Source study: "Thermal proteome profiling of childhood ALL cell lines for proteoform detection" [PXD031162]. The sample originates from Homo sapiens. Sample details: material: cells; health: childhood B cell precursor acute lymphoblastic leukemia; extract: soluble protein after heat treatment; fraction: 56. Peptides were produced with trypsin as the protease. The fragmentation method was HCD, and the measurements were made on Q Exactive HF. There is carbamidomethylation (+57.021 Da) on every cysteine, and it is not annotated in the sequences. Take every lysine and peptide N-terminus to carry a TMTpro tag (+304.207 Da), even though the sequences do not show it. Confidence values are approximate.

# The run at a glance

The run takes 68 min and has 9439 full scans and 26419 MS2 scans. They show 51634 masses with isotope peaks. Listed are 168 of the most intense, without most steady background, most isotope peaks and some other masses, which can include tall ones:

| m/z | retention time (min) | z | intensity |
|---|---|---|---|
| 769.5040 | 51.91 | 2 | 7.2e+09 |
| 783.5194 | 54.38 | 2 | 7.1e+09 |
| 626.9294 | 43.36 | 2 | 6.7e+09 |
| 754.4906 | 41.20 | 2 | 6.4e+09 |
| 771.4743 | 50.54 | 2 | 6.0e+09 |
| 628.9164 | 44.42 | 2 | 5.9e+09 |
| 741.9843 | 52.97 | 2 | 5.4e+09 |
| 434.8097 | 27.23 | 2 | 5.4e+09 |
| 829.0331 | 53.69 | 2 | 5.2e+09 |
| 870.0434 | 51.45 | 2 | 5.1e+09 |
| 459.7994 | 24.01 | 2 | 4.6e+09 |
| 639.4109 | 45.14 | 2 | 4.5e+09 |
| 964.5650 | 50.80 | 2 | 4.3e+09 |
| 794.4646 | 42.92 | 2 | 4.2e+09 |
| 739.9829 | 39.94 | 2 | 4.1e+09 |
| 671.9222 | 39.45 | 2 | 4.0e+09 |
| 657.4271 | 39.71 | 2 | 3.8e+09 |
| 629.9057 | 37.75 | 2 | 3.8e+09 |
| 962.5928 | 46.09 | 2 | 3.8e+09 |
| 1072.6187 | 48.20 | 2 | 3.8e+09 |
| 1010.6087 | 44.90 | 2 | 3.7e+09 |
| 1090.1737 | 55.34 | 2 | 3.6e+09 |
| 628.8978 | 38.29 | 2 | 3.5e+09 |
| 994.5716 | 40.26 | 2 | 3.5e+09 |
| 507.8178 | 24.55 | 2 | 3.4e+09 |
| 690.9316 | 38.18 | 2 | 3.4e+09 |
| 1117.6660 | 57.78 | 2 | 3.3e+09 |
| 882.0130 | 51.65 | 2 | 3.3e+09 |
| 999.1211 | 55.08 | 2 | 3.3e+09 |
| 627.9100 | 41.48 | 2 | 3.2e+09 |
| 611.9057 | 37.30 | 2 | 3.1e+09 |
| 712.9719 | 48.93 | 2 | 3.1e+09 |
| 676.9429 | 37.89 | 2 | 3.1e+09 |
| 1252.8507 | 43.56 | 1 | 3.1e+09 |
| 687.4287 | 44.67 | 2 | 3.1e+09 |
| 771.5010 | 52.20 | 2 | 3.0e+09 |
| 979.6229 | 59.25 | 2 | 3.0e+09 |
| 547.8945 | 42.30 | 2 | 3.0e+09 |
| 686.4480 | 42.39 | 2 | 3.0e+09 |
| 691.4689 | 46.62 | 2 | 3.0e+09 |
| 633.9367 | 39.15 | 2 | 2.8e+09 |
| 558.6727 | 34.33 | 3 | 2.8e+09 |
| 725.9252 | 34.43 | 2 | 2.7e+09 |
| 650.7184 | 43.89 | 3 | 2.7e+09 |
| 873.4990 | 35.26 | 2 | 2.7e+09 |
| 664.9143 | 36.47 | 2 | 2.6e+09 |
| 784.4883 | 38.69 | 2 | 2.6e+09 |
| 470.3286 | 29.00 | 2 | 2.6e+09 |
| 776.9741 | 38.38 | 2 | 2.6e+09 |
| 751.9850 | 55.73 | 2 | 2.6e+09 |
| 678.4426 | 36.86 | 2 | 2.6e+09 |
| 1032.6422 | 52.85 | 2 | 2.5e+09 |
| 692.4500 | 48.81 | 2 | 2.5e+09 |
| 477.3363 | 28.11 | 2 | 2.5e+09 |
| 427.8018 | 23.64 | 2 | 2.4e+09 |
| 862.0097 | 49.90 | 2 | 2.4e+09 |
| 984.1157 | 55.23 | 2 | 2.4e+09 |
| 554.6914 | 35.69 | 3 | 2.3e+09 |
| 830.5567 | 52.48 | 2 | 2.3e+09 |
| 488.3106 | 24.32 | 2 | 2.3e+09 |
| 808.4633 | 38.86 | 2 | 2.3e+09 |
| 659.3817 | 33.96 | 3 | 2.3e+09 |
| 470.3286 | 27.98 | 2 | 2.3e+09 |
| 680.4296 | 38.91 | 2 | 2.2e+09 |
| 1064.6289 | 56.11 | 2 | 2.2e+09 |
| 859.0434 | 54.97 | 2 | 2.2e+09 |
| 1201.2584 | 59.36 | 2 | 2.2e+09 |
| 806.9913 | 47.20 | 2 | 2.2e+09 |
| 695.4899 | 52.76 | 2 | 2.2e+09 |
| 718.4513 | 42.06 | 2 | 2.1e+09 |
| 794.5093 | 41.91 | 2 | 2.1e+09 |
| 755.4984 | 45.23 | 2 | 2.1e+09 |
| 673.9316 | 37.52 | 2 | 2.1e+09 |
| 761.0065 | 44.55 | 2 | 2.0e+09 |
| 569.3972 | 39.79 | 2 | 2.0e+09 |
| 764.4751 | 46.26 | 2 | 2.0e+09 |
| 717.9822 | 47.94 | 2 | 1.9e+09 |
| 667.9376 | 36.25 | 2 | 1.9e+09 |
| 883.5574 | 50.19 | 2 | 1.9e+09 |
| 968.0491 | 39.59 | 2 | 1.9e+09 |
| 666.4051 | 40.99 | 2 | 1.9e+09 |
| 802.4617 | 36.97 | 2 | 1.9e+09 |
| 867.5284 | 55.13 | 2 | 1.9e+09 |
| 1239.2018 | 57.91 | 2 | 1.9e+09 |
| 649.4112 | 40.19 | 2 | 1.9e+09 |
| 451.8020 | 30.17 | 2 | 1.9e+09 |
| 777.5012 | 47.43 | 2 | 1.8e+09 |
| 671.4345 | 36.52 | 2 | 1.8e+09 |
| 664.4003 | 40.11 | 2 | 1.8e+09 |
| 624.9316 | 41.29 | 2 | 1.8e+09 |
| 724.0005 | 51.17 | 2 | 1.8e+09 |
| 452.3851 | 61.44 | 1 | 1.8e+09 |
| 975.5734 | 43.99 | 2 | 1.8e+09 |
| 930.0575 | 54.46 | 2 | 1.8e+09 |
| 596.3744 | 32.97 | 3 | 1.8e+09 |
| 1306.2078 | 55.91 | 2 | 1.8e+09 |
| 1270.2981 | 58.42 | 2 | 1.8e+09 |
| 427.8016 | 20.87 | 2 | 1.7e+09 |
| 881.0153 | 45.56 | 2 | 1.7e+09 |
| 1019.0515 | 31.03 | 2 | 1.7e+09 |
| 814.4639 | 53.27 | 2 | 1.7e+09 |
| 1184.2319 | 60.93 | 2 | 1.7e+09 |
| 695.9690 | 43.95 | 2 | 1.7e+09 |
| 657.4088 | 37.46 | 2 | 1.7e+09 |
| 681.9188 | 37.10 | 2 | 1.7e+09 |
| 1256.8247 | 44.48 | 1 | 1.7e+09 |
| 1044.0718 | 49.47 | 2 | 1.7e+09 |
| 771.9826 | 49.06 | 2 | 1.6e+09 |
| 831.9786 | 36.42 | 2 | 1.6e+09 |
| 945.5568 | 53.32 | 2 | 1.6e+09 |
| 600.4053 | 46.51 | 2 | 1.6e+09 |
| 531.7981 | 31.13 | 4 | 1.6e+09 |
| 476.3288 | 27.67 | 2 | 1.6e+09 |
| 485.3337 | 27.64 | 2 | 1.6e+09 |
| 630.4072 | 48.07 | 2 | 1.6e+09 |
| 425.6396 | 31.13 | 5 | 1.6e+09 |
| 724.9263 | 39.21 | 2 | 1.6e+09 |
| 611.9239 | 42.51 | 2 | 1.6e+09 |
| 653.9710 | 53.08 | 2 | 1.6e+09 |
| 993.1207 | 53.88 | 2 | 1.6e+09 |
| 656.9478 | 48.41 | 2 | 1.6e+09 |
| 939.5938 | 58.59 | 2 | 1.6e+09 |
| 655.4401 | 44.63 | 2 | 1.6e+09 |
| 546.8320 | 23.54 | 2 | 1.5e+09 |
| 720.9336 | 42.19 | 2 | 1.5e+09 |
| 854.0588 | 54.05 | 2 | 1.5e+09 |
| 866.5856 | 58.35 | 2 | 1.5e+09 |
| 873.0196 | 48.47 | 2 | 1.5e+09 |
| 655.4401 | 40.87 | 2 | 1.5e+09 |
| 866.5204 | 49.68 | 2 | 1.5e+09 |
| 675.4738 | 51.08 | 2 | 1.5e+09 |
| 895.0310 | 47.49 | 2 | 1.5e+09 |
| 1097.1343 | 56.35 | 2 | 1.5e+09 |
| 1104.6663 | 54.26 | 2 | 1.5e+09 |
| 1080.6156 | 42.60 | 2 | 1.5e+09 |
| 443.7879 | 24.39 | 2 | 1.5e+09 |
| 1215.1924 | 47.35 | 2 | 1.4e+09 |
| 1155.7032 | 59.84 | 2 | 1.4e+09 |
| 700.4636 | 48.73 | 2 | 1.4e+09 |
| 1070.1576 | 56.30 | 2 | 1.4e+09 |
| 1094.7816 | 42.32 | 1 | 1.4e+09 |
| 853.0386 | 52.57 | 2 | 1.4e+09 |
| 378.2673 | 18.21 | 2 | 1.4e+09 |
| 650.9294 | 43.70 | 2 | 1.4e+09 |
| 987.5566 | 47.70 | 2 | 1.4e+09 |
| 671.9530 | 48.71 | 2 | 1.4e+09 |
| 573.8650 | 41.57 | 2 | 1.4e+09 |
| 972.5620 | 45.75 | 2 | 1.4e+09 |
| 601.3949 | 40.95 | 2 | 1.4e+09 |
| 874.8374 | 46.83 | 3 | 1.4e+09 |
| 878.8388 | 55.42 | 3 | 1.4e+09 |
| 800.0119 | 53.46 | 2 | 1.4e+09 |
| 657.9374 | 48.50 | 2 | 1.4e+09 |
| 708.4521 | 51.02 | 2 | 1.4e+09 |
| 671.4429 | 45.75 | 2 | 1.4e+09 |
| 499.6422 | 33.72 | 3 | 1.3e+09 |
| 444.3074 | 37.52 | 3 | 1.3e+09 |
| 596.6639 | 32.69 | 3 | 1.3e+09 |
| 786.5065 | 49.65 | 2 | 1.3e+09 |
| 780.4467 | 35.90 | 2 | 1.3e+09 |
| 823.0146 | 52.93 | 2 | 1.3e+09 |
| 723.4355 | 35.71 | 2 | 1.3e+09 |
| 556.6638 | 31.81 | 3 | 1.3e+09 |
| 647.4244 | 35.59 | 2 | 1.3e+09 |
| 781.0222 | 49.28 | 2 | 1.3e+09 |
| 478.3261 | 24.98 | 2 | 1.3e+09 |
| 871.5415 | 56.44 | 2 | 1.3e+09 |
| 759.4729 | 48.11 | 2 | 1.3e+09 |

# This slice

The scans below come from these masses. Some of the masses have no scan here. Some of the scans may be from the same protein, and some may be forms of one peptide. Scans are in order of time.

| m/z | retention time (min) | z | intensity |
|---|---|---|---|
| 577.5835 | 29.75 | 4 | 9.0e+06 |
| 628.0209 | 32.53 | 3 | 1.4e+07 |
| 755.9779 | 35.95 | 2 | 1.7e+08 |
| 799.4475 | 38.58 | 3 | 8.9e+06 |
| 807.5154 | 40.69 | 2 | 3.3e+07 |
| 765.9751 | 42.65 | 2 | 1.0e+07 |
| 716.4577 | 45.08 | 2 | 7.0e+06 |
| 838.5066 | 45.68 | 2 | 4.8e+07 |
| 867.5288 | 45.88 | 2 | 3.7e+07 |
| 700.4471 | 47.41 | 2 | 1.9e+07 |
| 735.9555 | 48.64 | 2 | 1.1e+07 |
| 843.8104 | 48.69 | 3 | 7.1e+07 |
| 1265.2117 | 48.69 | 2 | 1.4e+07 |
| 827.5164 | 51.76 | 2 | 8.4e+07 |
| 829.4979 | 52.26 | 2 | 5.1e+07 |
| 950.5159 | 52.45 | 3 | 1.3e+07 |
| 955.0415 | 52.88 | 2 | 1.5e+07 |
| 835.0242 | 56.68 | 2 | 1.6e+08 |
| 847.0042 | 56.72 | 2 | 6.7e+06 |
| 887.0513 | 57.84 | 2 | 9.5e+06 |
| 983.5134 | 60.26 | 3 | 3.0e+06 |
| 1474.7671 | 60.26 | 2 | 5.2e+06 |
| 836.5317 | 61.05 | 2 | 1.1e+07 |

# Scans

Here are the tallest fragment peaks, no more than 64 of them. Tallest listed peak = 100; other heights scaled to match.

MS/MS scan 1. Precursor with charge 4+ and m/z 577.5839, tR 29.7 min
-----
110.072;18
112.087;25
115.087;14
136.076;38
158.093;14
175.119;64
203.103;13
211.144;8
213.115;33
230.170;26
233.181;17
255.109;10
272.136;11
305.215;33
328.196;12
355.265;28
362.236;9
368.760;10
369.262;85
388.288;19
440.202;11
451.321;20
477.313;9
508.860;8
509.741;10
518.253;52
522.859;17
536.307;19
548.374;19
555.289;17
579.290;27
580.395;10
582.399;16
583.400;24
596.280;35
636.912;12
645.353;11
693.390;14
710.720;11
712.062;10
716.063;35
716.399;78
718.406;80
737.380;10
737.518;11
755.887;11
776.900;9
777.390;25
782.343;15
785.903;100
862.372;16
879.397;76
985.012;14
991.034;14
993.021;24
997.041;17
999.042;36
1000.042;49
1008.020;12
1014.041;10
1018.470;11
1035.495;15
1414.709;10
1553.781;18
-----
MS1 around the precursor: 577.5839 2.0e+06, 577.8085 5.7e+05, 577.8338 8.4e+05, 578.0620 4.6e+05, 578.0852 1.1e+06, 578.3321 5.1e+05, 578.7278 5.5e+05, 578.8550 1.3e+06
Assignment: KPPLLDRPGEGSYNR
Match confidence: 0.99
Could also be: none in contention
Peak assignments: y1 = 175.119, y5 = 596.280, y7 = 782.343, y8 = 879.397, y8(2+) = 440.202, y9 = 1035.495, y9(2+) = 518.253, y13(2+) = 737.380, y14(2+) = 785.903, b1 = 737.518, b1(2+) = 369.262, b4(2+) = 522.859, b6(2+) = 636.912, y1-NH3 = 158.093, y2-NH3 = 272.136, y8-NH3 = 862.372, y9-NH3 = 1018.470, y9-NH3(2+) = 509.741, y14-NH3 = 1553.781, y14-H2O(2+) = 776.900, y14-NH3(2+) = 777.390, int. PL = 211.144, int. PPLLD = 536.307, imm. R-NH3 = 112.087, imm. Y = 136.076, intact tag = 305.215

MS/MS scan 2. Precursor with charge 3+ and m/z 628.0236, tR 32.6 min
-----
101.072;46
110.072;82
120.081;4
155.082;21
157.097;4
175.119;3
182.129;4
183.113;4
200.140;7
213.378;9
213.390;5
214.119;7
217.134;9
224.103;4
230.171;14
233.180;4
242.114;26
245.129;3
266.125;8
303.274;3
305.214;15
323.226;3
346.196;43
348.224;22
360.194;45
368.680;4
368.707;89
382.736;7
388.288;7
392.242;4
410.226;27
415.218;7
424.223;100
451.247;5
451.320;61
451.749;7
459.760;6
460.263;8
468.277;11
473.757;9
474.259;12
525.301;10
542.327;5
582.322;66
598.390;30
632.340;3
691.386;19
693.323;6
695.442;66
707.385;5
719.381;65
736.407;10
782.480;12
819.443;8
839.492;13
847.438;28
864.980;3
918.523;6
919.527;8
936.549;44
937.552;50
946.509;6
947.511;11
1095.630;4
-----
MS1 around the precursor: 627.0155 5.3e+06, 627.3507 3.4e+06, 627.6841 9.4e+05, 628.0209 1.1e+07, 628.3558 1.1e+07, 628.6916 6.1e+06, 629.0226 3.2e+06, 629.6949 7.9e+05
Assignment: YGGHQVPGSPFK
Match confidence: 0.99
Could also be: none in contention
Peak assignments: y1 = 451.320, y2 = 598.390, y3 = 695.442, y3(2+) = 348.224, y4 = 782.480, y5 = 839.492, y6 = 936.549, b1 = 468.277, b2 = 525.301, b3 = 582.322, b4 = 719.381, b4(2+) = 360.194, b5 = 847.438, b5(2+) = 424.223, b6 = 946.509, b6(2+) = 473.757, y4-H2O(2+) = 382.736, y6-NH3 = 919.527, y6-NH3(2+) = 460.263, b5-H2O(2+) = 415.218, a4 = 691.386, a5 = 819.443, int. PG = 155.082, int. PF-CO = 217.134, int. PGS-H2O = 224.103, int. PGS = 242.114, int. PF = 245.129, int. HQ = 266.125, imm. Q = 101.072, imm. H = 110.072, imm. F = 120.081, intact tag = 305.214, y6 13C = 937.552

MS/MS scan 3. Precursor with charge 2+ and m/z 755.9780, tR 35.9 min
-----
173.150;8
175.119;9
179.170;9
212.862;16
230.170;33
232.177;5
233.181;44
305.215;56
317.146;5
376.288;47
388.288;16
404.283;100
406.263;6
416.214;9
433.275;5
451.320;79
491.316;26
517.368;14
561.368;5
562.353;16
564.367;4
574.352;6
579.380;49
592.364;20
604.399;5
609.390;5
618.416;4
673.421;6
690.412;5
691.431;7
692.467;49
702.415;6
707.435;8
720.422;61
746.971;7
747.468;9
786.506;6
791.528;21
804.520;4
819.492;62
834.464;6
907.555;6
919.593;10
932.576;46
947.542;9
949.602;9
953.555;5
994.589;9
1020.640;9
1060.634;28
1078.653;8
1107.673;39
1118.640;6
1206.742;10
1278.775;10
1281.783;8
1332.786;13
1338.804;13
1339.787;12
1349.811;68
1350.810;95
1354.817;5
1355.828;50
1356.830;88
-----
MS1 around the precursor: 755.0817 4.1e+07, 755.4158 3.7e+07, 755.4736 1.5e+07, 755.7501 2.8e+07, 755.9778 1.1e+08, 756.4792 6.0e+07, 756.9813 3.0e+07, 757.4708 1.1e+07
Assignment: VSTQVLQK
Match confidence: 0.99
Could also be: none in contention
Peak assignments: y1 = 451.320, y2 = 579.380, y3 = 692.467, y4 = 791.528, y5 = 919.593, y6 = 1020.640, y7 = 1107.673, b1 = 404.283, b2 = 491.316, b3 = 592.364, b4 = 720.422, b5 = 819.492, b6 = 932.576, b7 = 1060.634, y2-H2O = 561.368, y2-NH3 = 562.353, b3-H2O = 574.352, b4-H2O = 702.415, a1 = 376.288, a3 = 564.367, p-H2O(2+) = 746.971, p-NH3(2+) = 747.468, int. STQ = 317.146, int. STQV = 416.214, intact tag = 305.215

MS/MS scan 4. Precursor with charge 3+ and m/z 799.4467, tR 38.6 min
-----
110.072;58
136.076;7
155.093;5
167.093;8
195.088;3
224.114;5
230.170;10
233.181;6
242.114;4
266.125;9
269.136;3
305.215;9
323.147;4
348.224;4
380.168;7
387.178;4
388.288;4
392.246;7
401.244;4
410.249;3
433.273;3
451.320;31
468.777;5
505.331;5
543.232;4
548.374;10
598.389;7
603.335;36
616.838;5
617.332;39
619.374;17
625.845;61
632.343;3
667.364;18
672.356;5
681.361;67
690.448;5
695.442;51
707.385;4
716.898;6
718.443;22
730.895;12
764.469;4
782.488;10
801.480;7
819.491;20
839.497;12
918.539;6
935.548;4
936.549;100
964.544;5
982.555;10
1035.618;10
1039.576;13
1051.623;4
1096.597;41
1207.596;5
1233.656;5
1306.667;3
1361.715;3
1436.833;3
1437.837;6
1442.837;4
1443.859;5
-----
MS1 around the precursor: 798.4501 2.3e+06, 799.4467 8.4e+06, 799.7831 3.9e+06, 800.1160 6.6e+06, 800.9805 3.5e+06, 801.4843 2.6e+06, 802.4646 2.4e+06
Compared with scan 2, this peptide measures about 514.27 Da heavier. Recurring here: that scan's y1, y2, y3, y3(2+), y5 and y6. Shifted by that mass, divided by the ion's charge: that scan's b1 to 982.555 (b6 here), b2 to 1039.576 (b7 here), b3 to 1096.597 (b8 here), b4 to 1233.656 (b9 here), b4(2+) to 617.332 (b9(2+) here).
Assignment: SLNVTYGGHQVPGSPFK
Match confidence: 0.99
Could also be: none in contention
Peak assignments: y1 = 451.320, y2 = 598.389, y3 = 695.442, y3(2+) = 348.224, y5 = 839.497, y6 = 936.549, y6(2+) = 468.777, y7 = 1035.618, b1 = 392.246, b2 = 505.331, b3 = 619.374, b4 = 718.443, b5 = 819.491, b6 = 982.555, b7 = 1039.576, b8 = 1096.597, b9 = 1233.656, b9(2+) = 617.332, b10 = 1361.715, b10(2+) = 681.361, b11(2+) = 730.895, y4-H2O = 764.469, y6-H2O = 918.539, b5-H2O = 801.480, b6-H2O = 964.544, b10-H2O(2+) = 672.356, a4 = 690.448, int. GH-CO = 167.093, int. GH = 195.088, int. PGS = 242.114, int. HQ = 266.125, int. GHQ = 323.147, int. GGHQ = 380.168, imm. H = 110.072, imm. Y = 136.076, intact tag = 305.215

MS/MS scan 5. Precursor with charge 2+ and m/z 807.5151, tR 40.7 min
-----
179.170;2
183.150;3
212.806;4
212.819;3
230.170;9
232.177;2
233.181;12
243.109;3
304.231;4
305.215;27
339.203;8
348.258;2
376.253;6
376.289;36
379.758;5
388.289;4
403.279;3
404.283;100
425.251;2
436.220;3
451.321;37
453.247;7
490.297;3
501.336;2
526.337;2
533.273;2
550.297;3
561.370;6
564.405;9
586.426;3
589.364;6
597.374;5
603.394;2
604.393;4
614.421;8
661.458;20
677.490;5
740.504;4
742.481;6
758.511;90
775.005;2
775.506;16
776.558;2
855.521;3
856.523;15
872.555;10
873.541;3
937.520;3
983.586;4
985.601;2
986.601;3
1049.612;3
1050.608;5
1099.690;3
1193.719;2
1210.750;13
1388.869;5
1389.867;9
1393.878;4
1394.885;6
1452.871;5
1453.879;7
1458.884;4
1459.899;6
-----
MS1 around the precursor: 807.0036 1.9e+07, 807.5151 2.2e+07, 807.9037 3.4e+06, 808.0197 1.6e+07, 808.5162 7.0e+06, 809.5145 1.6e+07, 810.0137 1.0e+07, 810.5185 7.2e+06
Assignment: VPLQNPPIK
Match confidence: 0.99
Could also be: none in contention
Peak assignments: y1 = 451.321, y2 = 564.405, y3 = 661.458, y4 = 758.511, y4(2+) = 379.758, y5 = 872.555, y8 = 1210.750, b1 = 404.283, b2 = 501.336, b3 = 614.421, b4 = 742.481, b5 = 856.523, y4-H2O = 740.504, y5-NH3 = 855.521, y6-NH3 = 983.586, y8-NH3 = 1193.719, a1 = 376.289, a3 = 586.426, int. QN = 243.109, int. PLQ = 339.203, int. PLQN = 453.247, int. PLQNP = 550.297, intact tag = 305.215

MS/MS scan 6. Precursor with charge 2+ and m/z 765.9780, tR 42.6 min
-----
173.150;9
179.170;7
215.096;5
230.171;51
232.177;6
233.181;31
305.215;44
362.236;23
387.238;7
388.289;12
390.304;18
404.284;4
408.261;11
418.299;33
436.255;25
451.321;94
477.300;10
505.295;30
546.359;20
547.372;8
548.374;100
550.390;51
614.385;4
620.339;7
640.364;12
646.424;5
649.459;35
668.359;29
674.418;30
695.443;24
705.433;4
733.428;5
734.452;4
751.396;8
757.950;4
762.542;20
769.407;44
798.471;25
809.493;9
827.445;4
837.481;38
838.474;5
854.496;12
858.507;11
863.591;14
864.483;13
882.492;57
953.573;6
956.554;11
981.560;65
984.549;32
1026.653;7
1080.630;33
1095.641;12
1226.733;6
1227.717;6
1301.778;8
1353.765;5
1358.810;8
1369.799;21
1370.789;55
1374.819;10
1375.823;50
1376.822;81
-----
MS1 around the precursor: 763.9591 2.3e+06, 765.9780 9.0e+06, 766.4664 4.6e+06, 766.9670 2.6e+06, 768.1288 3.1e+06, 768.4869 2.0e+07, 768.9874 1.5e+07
Assignment: GE(me)YTLVVK
Match confidence: 0.90
Could also be: none in contention
Peak assignments: y1 = 451.321, y2 = 550.390, y3 = 649.459, y4 = 762.542, y5 = 863.591, y6 = 1026.653, b1 = 362.236, b2 = 505.295, b3 = 668.359, b4 = 769.407, b5 = 882.492, b6 = 981.560, b7 = 1080.630, b4-H2O = 751.396, b5-H2O = 864.483, a2 = 477.300, a3 = 640.364, a5 = 854.496, intact tag = 305.215

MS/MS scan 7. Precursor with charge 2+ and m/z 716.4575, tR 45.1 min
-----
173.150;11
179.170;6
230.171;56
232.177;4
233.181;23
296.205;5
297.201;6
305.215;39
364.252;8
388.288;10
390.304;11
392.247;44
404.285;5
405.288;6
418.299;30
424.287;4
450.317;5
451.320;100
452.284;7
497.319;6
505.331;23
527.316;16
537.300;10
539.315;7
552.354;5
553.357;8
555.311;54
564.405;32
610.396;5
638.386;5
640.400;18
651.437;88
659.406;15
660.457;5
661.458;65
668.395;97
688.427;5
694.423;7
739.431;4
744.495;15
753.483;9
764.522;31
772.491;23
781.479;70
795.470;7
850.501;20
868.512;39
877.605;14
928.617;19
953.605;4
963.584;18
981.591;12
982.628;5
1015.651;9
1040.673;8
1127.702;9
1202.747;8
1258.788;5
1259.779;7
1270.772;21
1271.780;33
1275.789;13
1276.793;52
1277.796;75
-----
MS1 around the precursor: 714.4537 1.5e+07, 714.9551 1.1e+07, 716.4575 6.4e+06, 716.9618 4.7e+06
Assignment: SYLISIK
Match confidence: 0.99
Could also be: none in contention
Peak assignments: y1 = 451.320, y2 = 564.405, y3 = 651.437, y4 = 764.522, y5 = 877.605, y6 = 1040.673, b1 = 392.247, b2 = 555.311, b3 = 668.395, b4 = 781.479, b5 = 868.512, b6 = 981.591, b2-H2O = 537.300, b5-H2O = 850.501, b6-H2O = 963.584, a1 = 364.252, a2 = 527.316, a3 = 640.400, a4 = 753.483, a6 = 953.605, intact tag = 305.215

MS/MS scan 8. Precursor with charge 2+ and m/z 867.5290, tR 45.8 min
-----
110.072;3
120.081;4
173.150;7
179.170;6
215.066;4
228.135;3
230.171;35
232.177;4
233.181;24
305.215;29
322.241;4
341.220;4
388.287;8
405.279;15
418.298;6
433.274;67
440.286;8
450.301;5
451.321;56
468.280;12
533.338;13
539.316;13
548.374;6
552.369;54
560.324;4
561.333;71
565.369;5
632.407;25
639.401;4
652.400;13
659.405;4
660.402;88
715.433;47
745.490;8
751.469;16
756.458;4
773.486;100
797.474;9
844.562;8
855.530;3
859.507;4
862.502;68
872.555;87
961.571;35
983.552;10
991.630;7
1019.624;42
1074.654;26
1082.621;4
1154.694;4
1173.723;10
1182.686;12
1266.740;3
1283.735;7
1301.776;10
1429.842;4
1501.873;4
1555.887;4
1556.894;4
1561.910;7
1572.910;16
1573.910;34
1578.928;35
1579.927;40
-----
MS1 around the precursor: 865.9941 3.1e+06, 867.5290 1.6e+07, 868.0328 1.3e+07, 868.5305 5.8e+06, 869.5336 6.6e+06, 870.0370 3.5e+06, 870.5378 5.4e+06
Assignment: QQVLVFYTK
Match confidence: 0.99
Could also be: none in contention
Peak assignments: y1 = 451.321, y2 = 552.369, y3 = 715.433, y4 = 862.502, y5 = 961.571, y6 = 1074.654, y7 = 1173.723, y8 = 1301.776, b1 = 433.274, b2 = 561.333, b3 = 660.402, b4 = 773.486, b5 = 872.555, b6 = 1019.624, b7 = 1182.686, b8 = 1283.735, b4-NH3 = 756.458, b5-NH3 = 855.530, a1 = 405.279, a2 = 533.338, a3 = 632.407, a4 = 745.490, a5 = 844.562, a6 = 991.630, a7 = 1154.694, int. QV = 228.135, int. QVL = 341.220, int. QVLV = 440.286, imm. F = 120.081, intact tag = 305.215
Further peaks fit a co-eluting peptide: YALVWGTSTK/2 at m/z 867.51, with b2 = 539.316, y3 = 639.401, b3 = 652.400, b4 = 751.469, y5 = 797.474, y6 = 983.552, y7 = 1082.621, y9 = 1266.740

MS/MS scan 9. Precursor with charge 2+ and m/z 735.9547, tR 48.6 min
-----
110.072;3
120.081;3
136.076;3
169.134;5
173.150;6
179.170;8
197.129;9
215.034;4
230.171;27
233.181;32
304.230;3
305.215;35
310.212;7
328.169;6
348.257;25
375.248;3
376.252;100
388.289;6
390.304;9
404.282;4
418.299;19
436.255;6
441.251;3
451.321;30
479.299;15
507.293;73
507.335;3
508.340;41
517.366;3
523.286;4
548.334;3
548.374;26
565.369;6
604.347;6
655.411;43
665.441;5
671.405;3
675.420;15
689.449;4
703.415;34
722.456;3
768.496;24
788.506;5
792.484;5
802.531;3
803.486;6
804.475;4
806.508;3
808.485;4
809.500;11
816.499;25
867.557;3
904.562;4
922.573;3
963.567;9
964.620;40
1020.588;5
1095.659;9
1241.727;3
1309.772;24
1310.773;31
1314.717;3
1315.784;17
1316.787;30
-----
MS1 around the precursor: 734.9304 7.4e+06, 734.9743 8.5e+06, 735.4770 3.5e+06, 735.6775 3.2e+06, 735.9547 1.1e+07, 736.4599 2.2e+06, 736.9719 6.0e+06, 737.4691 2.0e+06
Assignment: AMPVIFGK
Match confidence: 0.99
Could also be: none in contention
Peak assignments: y1 = 451.321, y2 = 508.340, y3 = 655.411, y4 = 768.496, y5 = 867.557, y6 = 964.620, y7 = 1095.659, y7(2+) = 548.334, b1 = 376.252, b2 = 507.293, b3 = 604.347, b4 = 703.415, b5 = 816.499, b6 = 963.567, b7 = 1020.588, a1 = 348.257, a2 = 479.299, a4 = 675.420, a5 = 788.506, int. PV-CO = 169.134, int. PV = 197.129, int. PVI = 310.212, int. MPV = 328.169, int. MPVI = 441.251, imm. F = 120.081, intact tag = 305.215

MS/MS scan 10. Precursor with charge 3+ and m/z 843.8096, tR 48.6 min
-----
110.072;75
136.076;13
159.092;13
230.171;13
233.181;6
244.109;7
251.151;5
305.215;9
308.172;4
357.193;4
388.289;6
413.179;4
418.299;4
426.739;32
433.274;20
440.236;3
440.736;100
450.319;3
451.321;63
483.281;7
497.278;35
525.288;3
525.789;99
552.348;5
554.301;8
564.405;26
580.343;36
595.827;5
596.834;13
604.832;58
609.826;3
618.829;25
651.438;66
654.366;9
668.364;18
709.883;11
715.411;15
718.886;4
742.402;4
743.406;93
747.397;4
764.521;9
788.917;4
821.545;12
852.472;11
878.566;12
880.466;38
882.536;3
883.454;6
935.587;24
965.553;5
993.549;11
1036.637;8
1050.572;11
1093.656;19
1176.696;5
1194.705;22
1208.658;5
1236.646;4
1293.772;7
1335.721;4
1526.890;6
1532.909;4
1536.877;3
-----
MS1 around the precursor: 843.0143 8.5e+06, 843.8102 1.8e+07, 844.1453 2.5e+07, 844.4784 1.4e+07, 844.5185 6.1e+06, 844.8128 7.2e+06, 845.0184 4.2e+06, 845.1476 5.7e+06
Assignment: QFYHLGWVTGTGGGISLK
Match confidence: 0.99
Could also be: none in contention
Peak assignments: y1 = 451.321, y2 = 564.405, y3 = 651.438, y4 = 764.521, y5 = 821.545, y6 = 878.566, y7 = 935.587, y8 = 1036.637, y9 = 1093.656, y10 = 1194.705, y11 = 1293.772, y13 = 1536.877, b1 = 433.274, b2 = 580.343, b3 = 743.406, b4 = 880.466, b4(2+) = 440.736, b5 = 993.549, b5(2+) = 497.278, b6 = 1050.572, b6(2+) = 525.789, b7 = 1236.646, b7(2+) = 618.829, b8 = 1335.721, b8(2+) = 668.364, b9(2+) = 718.886, b10(2+) = 747.397, b14(2+) = 883.454, y10-H2O = 1176.696, b7-H2O(2+) = 609.826, b9-H2O(2+) = 709.883, b11-H2O(2+) = 788.917, a2 = 552.348, a3 = 715.411, a4 = 852.472, a5 = 965.553, a7 = 1208.658, int. GW = 244.109, int. HL = 251.151, int. HLG = 308.172, int. LGW = 357.193, imm. H = 110.072, imm. Y = 136.076, imm. W = 159.092, intact tag = 305.215

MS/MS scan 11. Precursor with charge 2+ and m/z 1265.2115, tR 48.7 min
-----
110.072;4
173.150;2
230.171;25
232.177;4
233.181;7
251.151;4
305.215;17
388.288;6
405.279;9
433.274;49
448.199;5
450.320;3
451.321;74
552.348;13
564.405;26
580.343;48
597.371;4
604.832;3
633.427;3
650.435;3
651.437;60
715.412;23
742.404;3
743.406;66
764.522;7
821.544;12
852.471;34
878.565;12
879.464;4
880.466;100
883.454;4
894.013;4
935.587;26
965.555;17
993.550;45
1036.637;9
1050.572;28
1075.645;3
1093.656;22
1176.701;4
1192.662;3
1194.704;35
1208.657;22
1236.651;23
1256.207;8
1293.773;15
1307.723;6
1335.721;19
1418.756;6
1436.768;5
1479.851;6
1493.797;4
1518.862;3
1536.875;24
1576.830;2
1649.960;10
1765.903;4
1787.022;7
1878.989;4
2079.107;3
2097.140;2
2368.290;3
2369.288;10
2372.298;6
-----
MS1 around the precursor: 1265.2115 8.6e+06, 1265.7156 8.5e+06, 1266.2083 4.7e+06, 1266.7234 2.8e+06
Same neutral mass as scan 10, in a different charge state and at about the same time. Shared peaks include that scan's y5, y6, y7, y8, y9, y10, y11 and y13.
Assignment: QFYHLGWVTGTGGGISLK
Match confidence: 0.99
Could also be: none in contention
Peak assignments: y1 = 451.321, y2 = 564.405, y3 = 651.437, y4 = 764.522, y5 = 821.544, y6 = 878.565, y7 = 935.587, y8 = 1036.637, y9 = 1093.656, y10 = 1194.704, y11 = 1293.773, y12 = 1479.851, y13 = 1536.875, y14 = 1649.960, y15 = 1787.022, y15(2+) = 894.013, y17 = 2097.140, b1 = 433.274, b2 = 580.343, b3 = 743.406, b4 = 880.466, b5 = 993.550, b6 = 1050.572, b7 = 1236.651, b8 = 1335.721, b9 = 1436.768, b10 = 1493.797, b14 = 1765.903, b14(2+) = 883.454, b15 = 1878.989, b17 = 2079.107, y3-H2O = 633.427, y9-H2O = 1075.645, y10-H2O = 1176.701, y13-H2O = 1518.862, b9-H2O = 1418.756, b11-H2O = 1576.830, a1 = 405.279, a2 = 552.348, a3 = 715.412, a4 = 852.471, a5 = 965.555, a7 = 1208.657, a8 = 1307.723, p-H2O(2+) = 1256.207, int. HL = 251.151, int. FYH = 448.199, imm. H = 110.072, intact tag = 305.215

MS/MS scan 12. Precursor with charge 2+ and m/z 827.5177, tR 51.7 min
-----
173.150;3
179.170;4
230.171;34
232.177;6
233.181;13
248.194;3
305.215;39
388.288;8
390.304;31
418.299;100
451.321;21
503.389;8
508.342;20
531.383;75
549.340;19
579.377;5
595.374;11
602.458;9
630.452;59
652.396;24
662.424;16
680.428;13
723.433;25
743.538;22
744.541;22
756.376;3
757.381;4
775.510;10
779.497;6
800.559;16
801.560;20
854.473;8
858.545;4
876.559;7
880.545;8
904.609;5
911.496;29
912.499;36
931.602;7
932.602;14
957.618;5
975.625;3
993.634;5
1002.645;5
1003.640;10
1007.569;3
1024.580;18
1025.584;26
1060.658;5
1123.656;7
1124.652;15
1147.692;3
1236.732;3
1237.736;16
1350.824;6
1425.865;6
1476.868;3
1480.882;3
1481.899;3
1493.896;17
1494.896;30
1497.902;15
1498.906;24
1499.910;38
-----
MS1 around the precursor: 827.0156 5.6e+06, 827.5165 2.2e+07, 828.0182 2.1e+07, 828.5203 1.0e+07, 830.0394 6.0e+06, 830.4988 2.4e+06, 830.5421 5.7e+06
Assignment: LLVLGMAGSGK
Match confidence: 0.99
Could also be: none in contention
Peak assignments: y1 = 451.321, y2 = 508.342, y3 = 595.374, y4 = 652.396, y5 = 723.433, y6 = 854.473, y7 = 911.496, y8 = 1024.580, y9 = 1123.656, y10 = 1236.732, b1 = 418.299, b2 = 531.383, b3 = 630.452, b4 = 743.538, b5 = 800.559, b6 = 931.602, b7 = 1002.645, a1 = 390.304, a2 = 503.389, a3 = 602.458, intact tag = 305.215

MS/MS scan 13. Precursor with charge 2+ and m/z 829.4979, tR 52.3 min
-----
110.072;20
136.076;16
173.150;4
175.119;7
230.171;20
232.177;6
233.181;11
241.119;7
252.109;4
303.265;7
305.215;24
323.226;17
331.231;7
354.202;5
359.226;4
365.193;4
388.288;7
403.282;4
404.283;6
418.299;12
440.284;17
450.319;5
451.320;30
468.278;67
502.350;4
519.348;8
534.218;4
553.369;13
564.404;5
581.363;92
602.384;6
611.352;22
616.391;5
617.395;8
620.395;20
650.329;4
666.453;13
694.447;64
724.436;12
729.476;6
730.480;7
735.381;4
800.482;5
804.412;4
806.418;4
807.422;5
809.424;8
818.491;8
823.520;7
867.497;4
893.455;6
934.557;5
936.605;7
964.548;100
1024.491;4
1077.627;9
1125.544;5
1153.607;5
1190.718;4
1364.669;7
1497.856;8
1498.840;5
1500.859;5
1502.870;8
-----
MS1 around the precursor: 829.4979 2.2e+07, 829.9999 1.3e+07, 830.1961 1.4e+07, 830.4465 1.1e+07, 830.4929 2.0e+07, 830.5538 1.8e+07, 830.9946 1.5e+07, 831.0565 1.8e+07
Assignment: YLIPE(me)LCK
Match confidence: 0.90
Could also be: none in contention
Peak assignments: y1 = 451.320, y2 = 611.352, y3 = 724.436, y4 = 867.497, y5 = 964.548, y6 = 1077.627, y7 = 1190.718, b1 = 468.278, b2 = 581.363, b3 = 694.447, b5 = 934.557, a1 = 440.284, a2 = 553.369, a3 = 666.453, int. PE(me) = 241.119, int. IPE(me) = 354.202, imm. Y = 136.076, intact tag = 305.215

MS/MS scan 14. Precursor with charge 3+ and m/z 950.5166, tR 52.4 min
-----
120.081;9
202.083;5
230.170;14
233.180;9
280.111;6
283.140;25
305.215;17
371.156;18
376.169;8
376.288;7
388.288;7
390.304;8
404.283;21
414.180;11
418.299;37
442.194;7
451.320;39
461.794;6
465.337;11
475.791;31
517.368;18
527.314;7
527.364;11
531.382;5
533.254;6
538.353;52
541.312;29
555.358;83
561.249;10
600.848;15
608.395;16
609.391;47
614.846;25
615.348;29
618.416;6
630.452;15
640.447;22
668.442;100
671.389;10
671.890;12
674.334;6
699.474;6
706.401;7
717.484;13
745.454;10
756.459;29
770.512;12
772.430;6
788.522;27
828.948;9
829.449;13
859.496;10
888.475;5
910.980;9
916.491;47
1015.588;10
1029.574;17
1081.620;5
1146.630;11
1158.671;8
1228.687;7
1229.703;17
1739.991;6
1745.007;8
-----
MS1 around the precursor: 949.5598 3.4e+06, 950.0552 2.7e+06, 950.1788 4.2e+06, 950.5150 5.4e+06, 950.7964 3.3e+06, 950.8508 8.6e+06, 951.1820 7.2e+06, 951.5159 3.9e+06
Assignment: LHIPGQMFISNNYICFASK with an M+1 precursor
Match confidence: 0.90
Could also be: LHIPGQMFISN(deam)NYICFASK [0.05]
The extra dalton could be deamidation or an isotope peak.
Peak assignments (first sequence): y1 = 451.320, y2 = 538.353, y3 = 609.391, y4 = 756.459, y5 = 916.491, y6 = 1029.574, b1 = 418.299, b2 = 555.358, b3 = 668.442, b6(2+) = 475.791, b7 = 1081.620, b7(2+) = 541.312, b8 = 1228.687, b8(2+) = 614.846, b9(2+) = 671.389, b12(2+) = 828.948, a1 = 390.304, a2 = 527.364, a3 = 640.447, int. SN = 202.083, int. PGQ = 283.140, int. PGQM = 414.180, int. PGQMF = 561.249, int. PGQMFI = 674.334, imm. F = 120.081, intact tag = 305.215, b8(2+) 13C = 615.348, b9(2+) 13C = 671.890, b12(2+) 13C = 829.449

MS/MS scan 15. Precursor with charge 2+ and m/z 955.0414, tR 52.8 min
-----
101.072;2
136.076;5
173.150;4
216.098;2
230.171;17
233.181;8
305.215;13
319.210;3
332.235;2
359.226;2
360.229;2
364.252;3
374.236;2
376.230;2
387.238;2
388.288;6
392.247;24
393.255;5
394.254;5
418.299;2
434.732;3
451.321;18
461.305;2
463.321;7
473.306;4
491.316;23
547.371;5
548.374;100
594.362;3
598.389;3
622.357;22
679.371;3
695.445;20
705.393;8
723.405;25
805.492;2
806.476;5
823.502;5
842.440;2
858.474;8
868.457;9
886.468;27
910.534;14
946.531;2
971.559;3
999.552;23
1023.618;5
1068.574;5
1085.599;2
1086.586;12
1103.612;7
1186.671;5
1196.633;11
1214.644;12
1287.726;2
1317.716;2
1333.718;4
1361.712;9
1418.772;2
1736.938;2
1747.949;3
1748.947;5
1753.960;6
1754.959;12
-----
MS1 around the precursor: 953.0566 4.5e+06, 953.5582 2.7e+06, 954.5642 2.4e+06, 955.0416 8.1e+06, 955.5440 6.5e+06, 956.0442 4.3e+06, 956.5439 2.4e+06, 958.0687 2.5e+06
Assignment: SVMTYLSQFPK
Match confidence: 0.99
Could also be: none in contention
Peak assignments: y1 = 451.321, y2 = 548.374, y3 = 695.445, y4 = 823.502, y5 = 910.534, y6 = 1023.618, y8 = 1287.726, y9 = 1418.772, b1 = 392.247, b2 = 491.316, b3 = 622.357, b4 = 723.405, b5 = 886.468, b6 = 999.552, b7 = 1086.586, b8 = 1214.644, b9 = 1361.712, y4-H2O = 805.492, y4-NH3 = 806.476, b2-H2O = 473.306, b4-H2O = 705.393, b5-H2O = 868.457, b7-H2O = 1068.574, b8-H2O = 1196.633, a1 = 364.252, a2 = 463.321, a3 = 594.362, a5 = 858.474, a6 = 971.559, a9 = 1333.718, p-NH3(2+) = 946.531, int. SQ = 216.098, imm. Q = 101.072, imm. Y = 136.076, intact tag = 305.215

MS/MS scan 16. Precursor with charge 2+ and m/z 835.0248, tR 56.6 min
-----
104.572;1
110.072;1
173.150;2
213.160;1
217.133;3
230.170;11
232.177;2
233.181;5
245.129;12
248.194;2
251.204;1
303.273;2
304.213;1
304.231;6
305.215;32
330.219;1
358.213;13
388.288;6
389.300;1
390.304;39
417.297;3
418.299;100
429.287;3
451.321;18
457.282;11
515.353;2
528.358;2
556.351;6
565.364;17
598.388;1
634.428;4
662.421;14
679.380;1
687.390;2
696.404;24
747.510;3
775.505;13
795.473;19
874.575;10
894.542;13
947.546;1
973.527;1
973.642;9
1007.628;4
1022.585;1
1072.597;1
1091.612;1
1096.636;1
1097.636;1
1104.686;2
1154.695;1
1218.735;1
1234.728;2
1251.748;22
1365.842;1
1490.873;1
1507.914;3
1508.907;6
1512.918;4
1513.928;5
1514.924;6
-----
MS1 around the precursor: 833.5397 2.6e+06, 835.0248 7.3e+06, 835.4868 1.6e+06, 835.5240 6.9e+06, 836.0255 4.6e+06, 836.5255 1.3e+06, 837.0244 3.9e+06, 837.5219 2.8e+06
Assignment: LPFIVVMNK
Match confidence: 0.99
Could also be: none in contention
Peak assignments: y1 = 451.321, y2 = 565.364, y3 = 696.404, y4 = 795.473, y5 = 894.542, y6 = 1007.628, y7 = 1154.695, y8 = 1251.748, b1 = 418.299, b2 = 515.353, b3 = 662.421, b4 = 775.505, b5 = 874.575, b6 = 973.642, b7 = 1104.686, b8 = 1218.735, y3-NH3 = 679.380, y8-NH3 = 1234.728, a1 = 390.304, a3 = 634.428, a4 = 747.510, int. IV = 213.160, int. PF-CO = 217.133, int. PF = 245.129, int. PFI = 358.213, int. PFIV = 457.282, int. PFIVV = 556.351, int. PFIVVM = 687.390, intact tag = 305.215

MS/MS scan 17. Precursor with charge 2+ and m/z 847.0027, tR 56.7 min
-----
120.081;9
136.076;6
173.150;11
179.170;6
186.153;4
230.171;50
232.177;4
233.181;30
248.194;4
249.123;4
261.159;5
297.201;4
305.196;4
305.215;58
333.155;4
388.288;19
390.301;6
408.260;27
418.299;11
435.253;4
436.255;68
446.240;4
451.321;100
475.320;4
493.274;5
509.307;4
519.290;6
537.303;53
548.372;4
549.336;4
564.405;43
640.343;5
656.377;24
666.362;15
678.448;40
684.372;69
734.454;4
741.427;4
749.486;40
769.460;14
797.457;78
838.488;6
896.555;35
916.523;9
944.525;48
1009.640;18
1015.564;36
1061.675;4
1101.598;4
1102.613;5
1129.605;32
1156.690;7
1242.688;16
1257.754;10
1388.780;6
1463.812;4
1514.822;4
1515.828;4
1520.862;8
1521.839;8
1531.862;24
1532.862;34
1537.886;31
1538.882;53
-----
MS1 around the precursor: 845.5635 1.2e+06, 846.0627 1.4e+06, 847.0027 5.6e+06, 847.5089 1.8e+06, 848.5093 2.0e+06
Assignment: MTFLFANLK
Match confidence: 0.99
Could also be: none in contention
Peak assignments: y1 = 451.321, y2 = 564.405, y3 = 678.448, y4 = 749.486, y5 = 896.555, y6 = 1009.640, y8 = 1257.754, b1 = 436.255, b2 = 537.303, b3 = 684.372, b4 = 797.457, b5 = 944.525, b6 = 1015.564, b7 = 1129.605, b8 = 1242.688, b2-H2O = 519.290, b3-H2O = 666.362, a1 = 408.260, a2 = 509.307, a3 = 656.377, a4 = 769.460, p-NH3(2+) = 838.488, int. TF = 249.123, int. FL = 261.159, int. FAN = 333.155, int. LFAN = 446.240, imm. F = 120.081, intact tag = 305.215

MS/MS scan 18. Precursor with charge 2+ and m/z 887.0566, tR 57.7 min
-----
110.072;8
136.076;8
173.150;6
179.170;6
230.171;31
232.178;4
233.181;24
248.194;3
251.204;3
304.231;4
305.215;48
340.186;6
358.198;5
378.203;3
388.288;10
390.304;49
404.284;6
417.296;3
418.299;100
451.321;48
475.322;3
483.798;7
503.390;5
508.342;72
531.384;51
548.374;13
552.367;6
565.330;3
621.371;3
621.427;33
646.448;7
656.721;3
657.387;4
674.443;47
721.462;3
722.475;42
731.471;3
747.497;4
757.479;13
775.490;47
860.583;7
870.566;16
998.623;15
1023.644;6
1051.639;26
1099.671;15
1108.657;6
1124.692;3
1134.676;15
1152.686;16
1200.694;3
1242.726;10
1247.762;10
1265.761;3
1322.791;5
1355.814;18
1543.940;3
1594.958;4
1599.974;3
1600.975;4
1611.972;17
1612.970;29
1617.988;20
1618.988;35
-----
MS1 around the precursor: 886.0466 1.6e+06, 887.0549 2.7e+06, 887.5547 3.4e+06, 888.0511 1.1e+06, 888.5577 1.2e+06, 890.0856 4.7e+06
Assignment: ILE(me)TLYTLGK
Match confidence: 0.90
Could also be: none in contention
Peak assignments: y1 = 451.321, y2 = 508.342, y3 = 621.427, y4 = 722.475, y6 = 998.623, y7 = 1099.671, y8 = 1242.726, y9 = 1355.814, b1 = 418.299, b2 = 531.384, b3 = 674.443, b4 = 775.490, b6 = 1051.639, b7 = 1152.686, b8 = 1265.761, b9 = 1322.791, b4-H2O = 757.479, b5-H2O = 870.566, b7-H2O = 1134.676, b8-H2O = 1247.762, a1 = 390.304, a2 = 503.390, a3 = 646.448, a4 = 747.497, a6 = 1023.644, a7 = 1124.692, int. LE(me)T-H2O = 340.186, int. LE(me)T = 358.198, int. TLY = 378.203, imm. Y = 136.076, intact tag = 305.215

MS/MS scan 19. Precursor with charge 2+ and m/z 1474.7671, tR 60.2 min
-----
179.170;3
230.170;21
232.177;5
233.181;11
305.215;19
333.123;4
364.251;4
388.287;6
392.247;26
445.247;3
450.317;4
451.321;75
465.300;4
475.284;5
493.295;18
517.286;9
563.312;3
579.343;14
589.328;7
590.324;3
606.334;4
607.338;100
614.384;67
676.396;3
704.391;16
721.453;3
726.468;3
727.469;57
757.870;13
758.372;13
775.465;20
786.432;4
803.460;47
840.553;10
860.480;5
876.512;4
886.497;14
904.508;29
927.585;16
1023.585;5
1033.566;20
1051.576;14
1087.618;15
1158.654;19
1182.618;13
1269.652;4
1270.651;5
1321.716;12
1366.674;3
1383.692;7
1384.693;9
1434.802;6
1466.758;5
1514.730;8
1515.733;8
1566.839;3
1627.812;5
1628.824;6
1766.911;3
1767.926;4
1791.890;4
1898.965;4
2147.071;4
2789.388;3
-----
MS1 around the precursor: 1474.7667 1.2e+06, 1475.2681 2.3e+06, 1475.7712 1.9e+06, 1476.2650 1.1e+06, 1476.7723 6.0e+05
Assignment: STNPVTFMSNMLYACSILYK
Match confidence: 0.99
Could also be: none in contention
Peak assignments: y1 = 451.321, y2 = 614.384, y3 = 727.469, y4 = 840.553, y5 = 927.585, y6 = 1087.618, y7 = 1158.654, y8 = 1321.716, y9 = 1434.802, y12 = 1766.911, b1 = 392.247, b2 = 493.295, b3 = 607.338, b4 = 704.391, b5 = 803.460, b6 = 904.508, b7 = 1051.576, b8 = 1182.618, b9 = 1269.652, b10 = 1383.692, b11 = 1514.730, b12 = 1627.812, b2-H2O = 475.284, b3-H2O = 589.328, b5-NH3 = 786.432, b6-H2O = 886.497, b7-H2O = 1033.566, b10-NH3 = 1366.674, a1 = 364.251, a2 = 465.300, a3 = 579.343, a4 = 676.396, a5 = 775.465, a6 = 876.512, a7 = 1023.585, int. MSN = 333.123, int. PVTF = 445.247, intact tag = 305.215, b9 13C = 1270.651, b10 13C = 1384.693, b11 13C = 1515.733, b12 13C = 1628.824, y12 13C = 1767.926

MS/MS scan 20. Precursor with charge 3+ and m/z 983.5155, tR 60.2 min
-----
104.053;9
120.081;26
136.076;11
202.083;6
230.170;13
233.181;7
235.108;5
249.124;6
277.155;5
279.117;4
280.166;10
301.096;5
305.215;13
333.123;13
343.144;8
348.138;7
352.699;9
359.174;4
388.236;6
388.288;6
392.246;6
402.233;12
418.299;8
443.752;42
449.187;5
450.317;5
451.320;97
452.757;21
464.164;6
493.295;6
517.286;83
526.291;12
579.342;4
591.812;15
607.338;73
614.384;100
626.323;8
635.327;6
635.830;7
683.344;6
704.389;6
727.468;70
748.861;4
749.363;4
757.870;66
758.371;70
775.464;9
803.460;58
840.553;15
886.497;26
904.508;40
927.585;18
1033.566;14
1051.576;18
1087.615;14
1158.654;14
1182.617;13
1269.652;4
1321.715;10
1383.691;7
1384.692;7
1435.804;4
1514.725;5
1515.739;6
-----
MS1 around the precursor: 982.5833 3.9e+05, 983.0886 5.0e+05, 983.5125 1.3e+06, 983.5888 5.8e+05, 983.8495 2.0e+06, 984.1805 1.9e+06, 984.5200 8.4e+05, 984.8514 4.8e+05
The same neutral mass as scan 19, at another charge and at about the same time. Shared peaks include scan 19's y1, y2, y3, y4, y5, y6, y7 and y8.
Assignment: STNPVTFMSNMLYACSILYK
Match confidence: 0.99
Could also be: none in contention
Peak assignments: y1 = 451.320, y2 = 614.384, y3 = 727.468, y4 = 840.553, y5 = 927.585, y6 = 1087.615, y7 = 1158.654, y8 = 1321.715, b1 = 392.246, b2 = 493.295, b3 = 607.338, b4 = 704.389, b5 = 803.460, b6 = 904.508, b7 = 1051.576, b8 = 1182.617, b9 = 1269.652, b10 = 1383.691, b11 = 1514.725, b6-H2O = 886.497, b7-H2O = 1033.566, a3 = 579.342, a5 = 775.464, int. SN = 202.083, int. YA = 235.108, int. TF = 249.124, int. LY = 277.155, int. FM = 279.117, int. MSN = 333.123, int. NML = 359.174, int. MSNM = 464.164, imm. M = 104.053, imm. F = 120.081, imm. Y = 136.076, intact tag = 305.215, b10 13C = 1384.692, b11 13C = 1515.739

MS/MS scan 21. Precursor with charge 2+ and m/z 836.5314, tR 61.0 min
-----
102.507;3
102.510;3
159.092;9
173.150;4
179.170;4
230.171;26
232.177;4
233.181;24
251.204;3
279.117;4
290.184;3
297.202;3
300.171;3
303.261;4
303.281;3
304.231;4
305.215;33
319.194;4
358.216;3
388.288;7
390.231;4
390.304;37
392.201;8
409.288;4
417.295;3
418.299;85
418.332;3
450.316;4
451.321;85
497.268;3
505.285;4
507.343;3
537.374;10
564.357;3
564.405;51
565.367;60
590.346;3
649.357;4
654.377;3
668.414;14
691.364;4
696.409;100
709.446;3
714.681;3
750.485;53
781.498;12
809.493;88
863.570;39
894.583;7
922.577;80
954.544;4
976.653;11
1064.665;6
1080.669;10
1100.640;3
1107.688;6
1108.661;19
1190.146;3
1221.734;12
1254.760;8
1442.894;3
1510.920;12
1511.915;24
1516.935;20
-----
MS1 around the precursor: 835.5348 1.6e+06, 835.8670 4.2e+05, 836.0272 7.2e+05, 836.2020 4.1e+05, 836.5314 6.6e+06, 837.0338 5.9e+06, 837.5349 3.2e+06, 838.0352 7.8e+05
Assignment: LFMILWLK
Match confidence: 0.99
Could also be: none in contention
Peak assignments: y1 = 451.321, y2 = 564.405, y3 = 750.485, y4 = 863.570, y5 = 976.653, y6 = 1107.688, y7 = 1254.760, b1 = 418.299, b2 = 565.367, b3 = 696.409, b4 = 809.493, b5 = 922.577, b6 = 1108.661, b7 = 1221.734, a1 = 390.304, a2 = 537.374, a3 = 668.414, a4 = 781.498, a5 = 894.583, a6 = 1080.669, int. FM = 279.117, int. LW = 300.171, int. MIL = 358.216, int. FMI = 392.201, int. FMIL = 505.285, imm. W = 159.092, intact tag = 305.215

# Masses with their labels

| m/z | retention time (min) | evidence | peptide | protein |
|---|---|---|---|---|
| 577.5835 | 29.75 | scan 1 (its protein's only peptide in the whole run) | KPPLLDRPGEGSYNR | PPHLN1 (rests on one peptide) |
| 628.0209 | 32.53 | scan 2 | YGGHQVPGSPFK | FLNA |
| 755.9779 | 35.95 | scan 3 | VSTQVLQK | DOCK8 |
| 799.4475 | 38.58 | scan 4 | SLNVTYGGHQVPGSPFK | FLNA |
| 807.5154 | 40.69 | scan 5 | VPLQNPPIK | DOCK8 |
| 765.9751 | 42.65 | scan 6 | GE(me)YTLVVK | FLNA |
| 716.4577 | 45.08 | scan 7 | SYLISIK | FLNA |
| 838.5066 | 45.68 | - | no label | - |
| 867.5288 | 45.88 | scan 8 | QQVLVFYTK | FHIP2A |
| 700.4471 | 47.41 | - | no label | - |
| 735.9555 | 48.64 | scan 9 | AMPVIFGK | DOCK8 (or a close relative) |
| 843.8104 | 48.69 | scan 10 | QFYHLGWVTGTGGGISLK | APIP |
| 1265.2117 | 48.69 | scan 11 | QFYHLGWVTGTGGGISLK | APIP |
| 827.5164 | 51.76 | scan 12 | LLVLGMAGSGK | GPN1 |
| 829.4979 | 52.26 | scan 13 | YLIPE(me)LCK | APIP |
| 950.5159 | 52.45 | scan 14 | LHIPGQMFISNNYICFASK with an M+1 precursor | TBC1D9B |
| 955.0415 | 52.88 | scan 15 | SVMTYLSQFPK | FLNA (or a close relative) |
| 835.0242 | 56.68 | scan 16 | LPFIVVMNK | GPN1 |
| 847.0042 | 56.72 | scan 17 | MTFLFANLK | TBC1D9B (or a close relative) |
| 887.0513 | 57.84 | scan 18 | ILE(me)TLYTLGK | FHIP2A |
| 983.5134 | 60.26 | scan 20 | STNPVTFMSNMLYACSILYK | GPN1 |
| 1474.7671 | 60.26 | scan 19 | STNPVTFMSNMLYACSILYK | GPN1 |
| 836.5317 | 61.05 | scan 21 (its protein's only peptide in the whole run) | LFMILWLK | CLIC5 (or a close relative) (rests on one peptide) |

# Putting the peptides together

- Scans 2, 4, 6, 7 and 15: 5 peptides of Filamin-A (FLNA, P21333). These scans cover residues 256-266, 1423-1439, 2494-2500 and 2624-2631 of its 2647 residues. 1 of the peptides could also come from a close relative.
- Scans 3, 5 and 9: 3 peptides of Dedicator of cytokinesis protein 8 (DOCK8, Q8NF50). These scans cover residues 597-604, 705-713 and 1349-1356 of its 2099 residues. 1 of the peptides could also come from a close relative.
- Scans 8 and 18: 2 peptides of FHF complex subunit HOOK interacting protein 2A (FHIP2A, Q5W0V3). These scans cover residues 87-96 and 105-113 of its 765 residues.
- Scans 10, 11 and 13: 2 peptides of Methylthioribulose-1-phosphate dehydratase (APIP, Q96GX9). These scans cover residues 26-51 of its 242 residues.
- Scans 12, 16, 19 and 20: 3 peptides of GPN-loop GTPase 1 (GPN1, Q9HCN4). These scans cover residues 22-32, 160-179 and 182-190 of its 374 residues.
- Scans 14 and 17: 2 peptides of TBC1 domain family member 9B (TBC1D9B, Q66K14). These scans cover residues 317-335 and 373-381 of its 1250 residues. 1 of the peptides could also come from a close relative.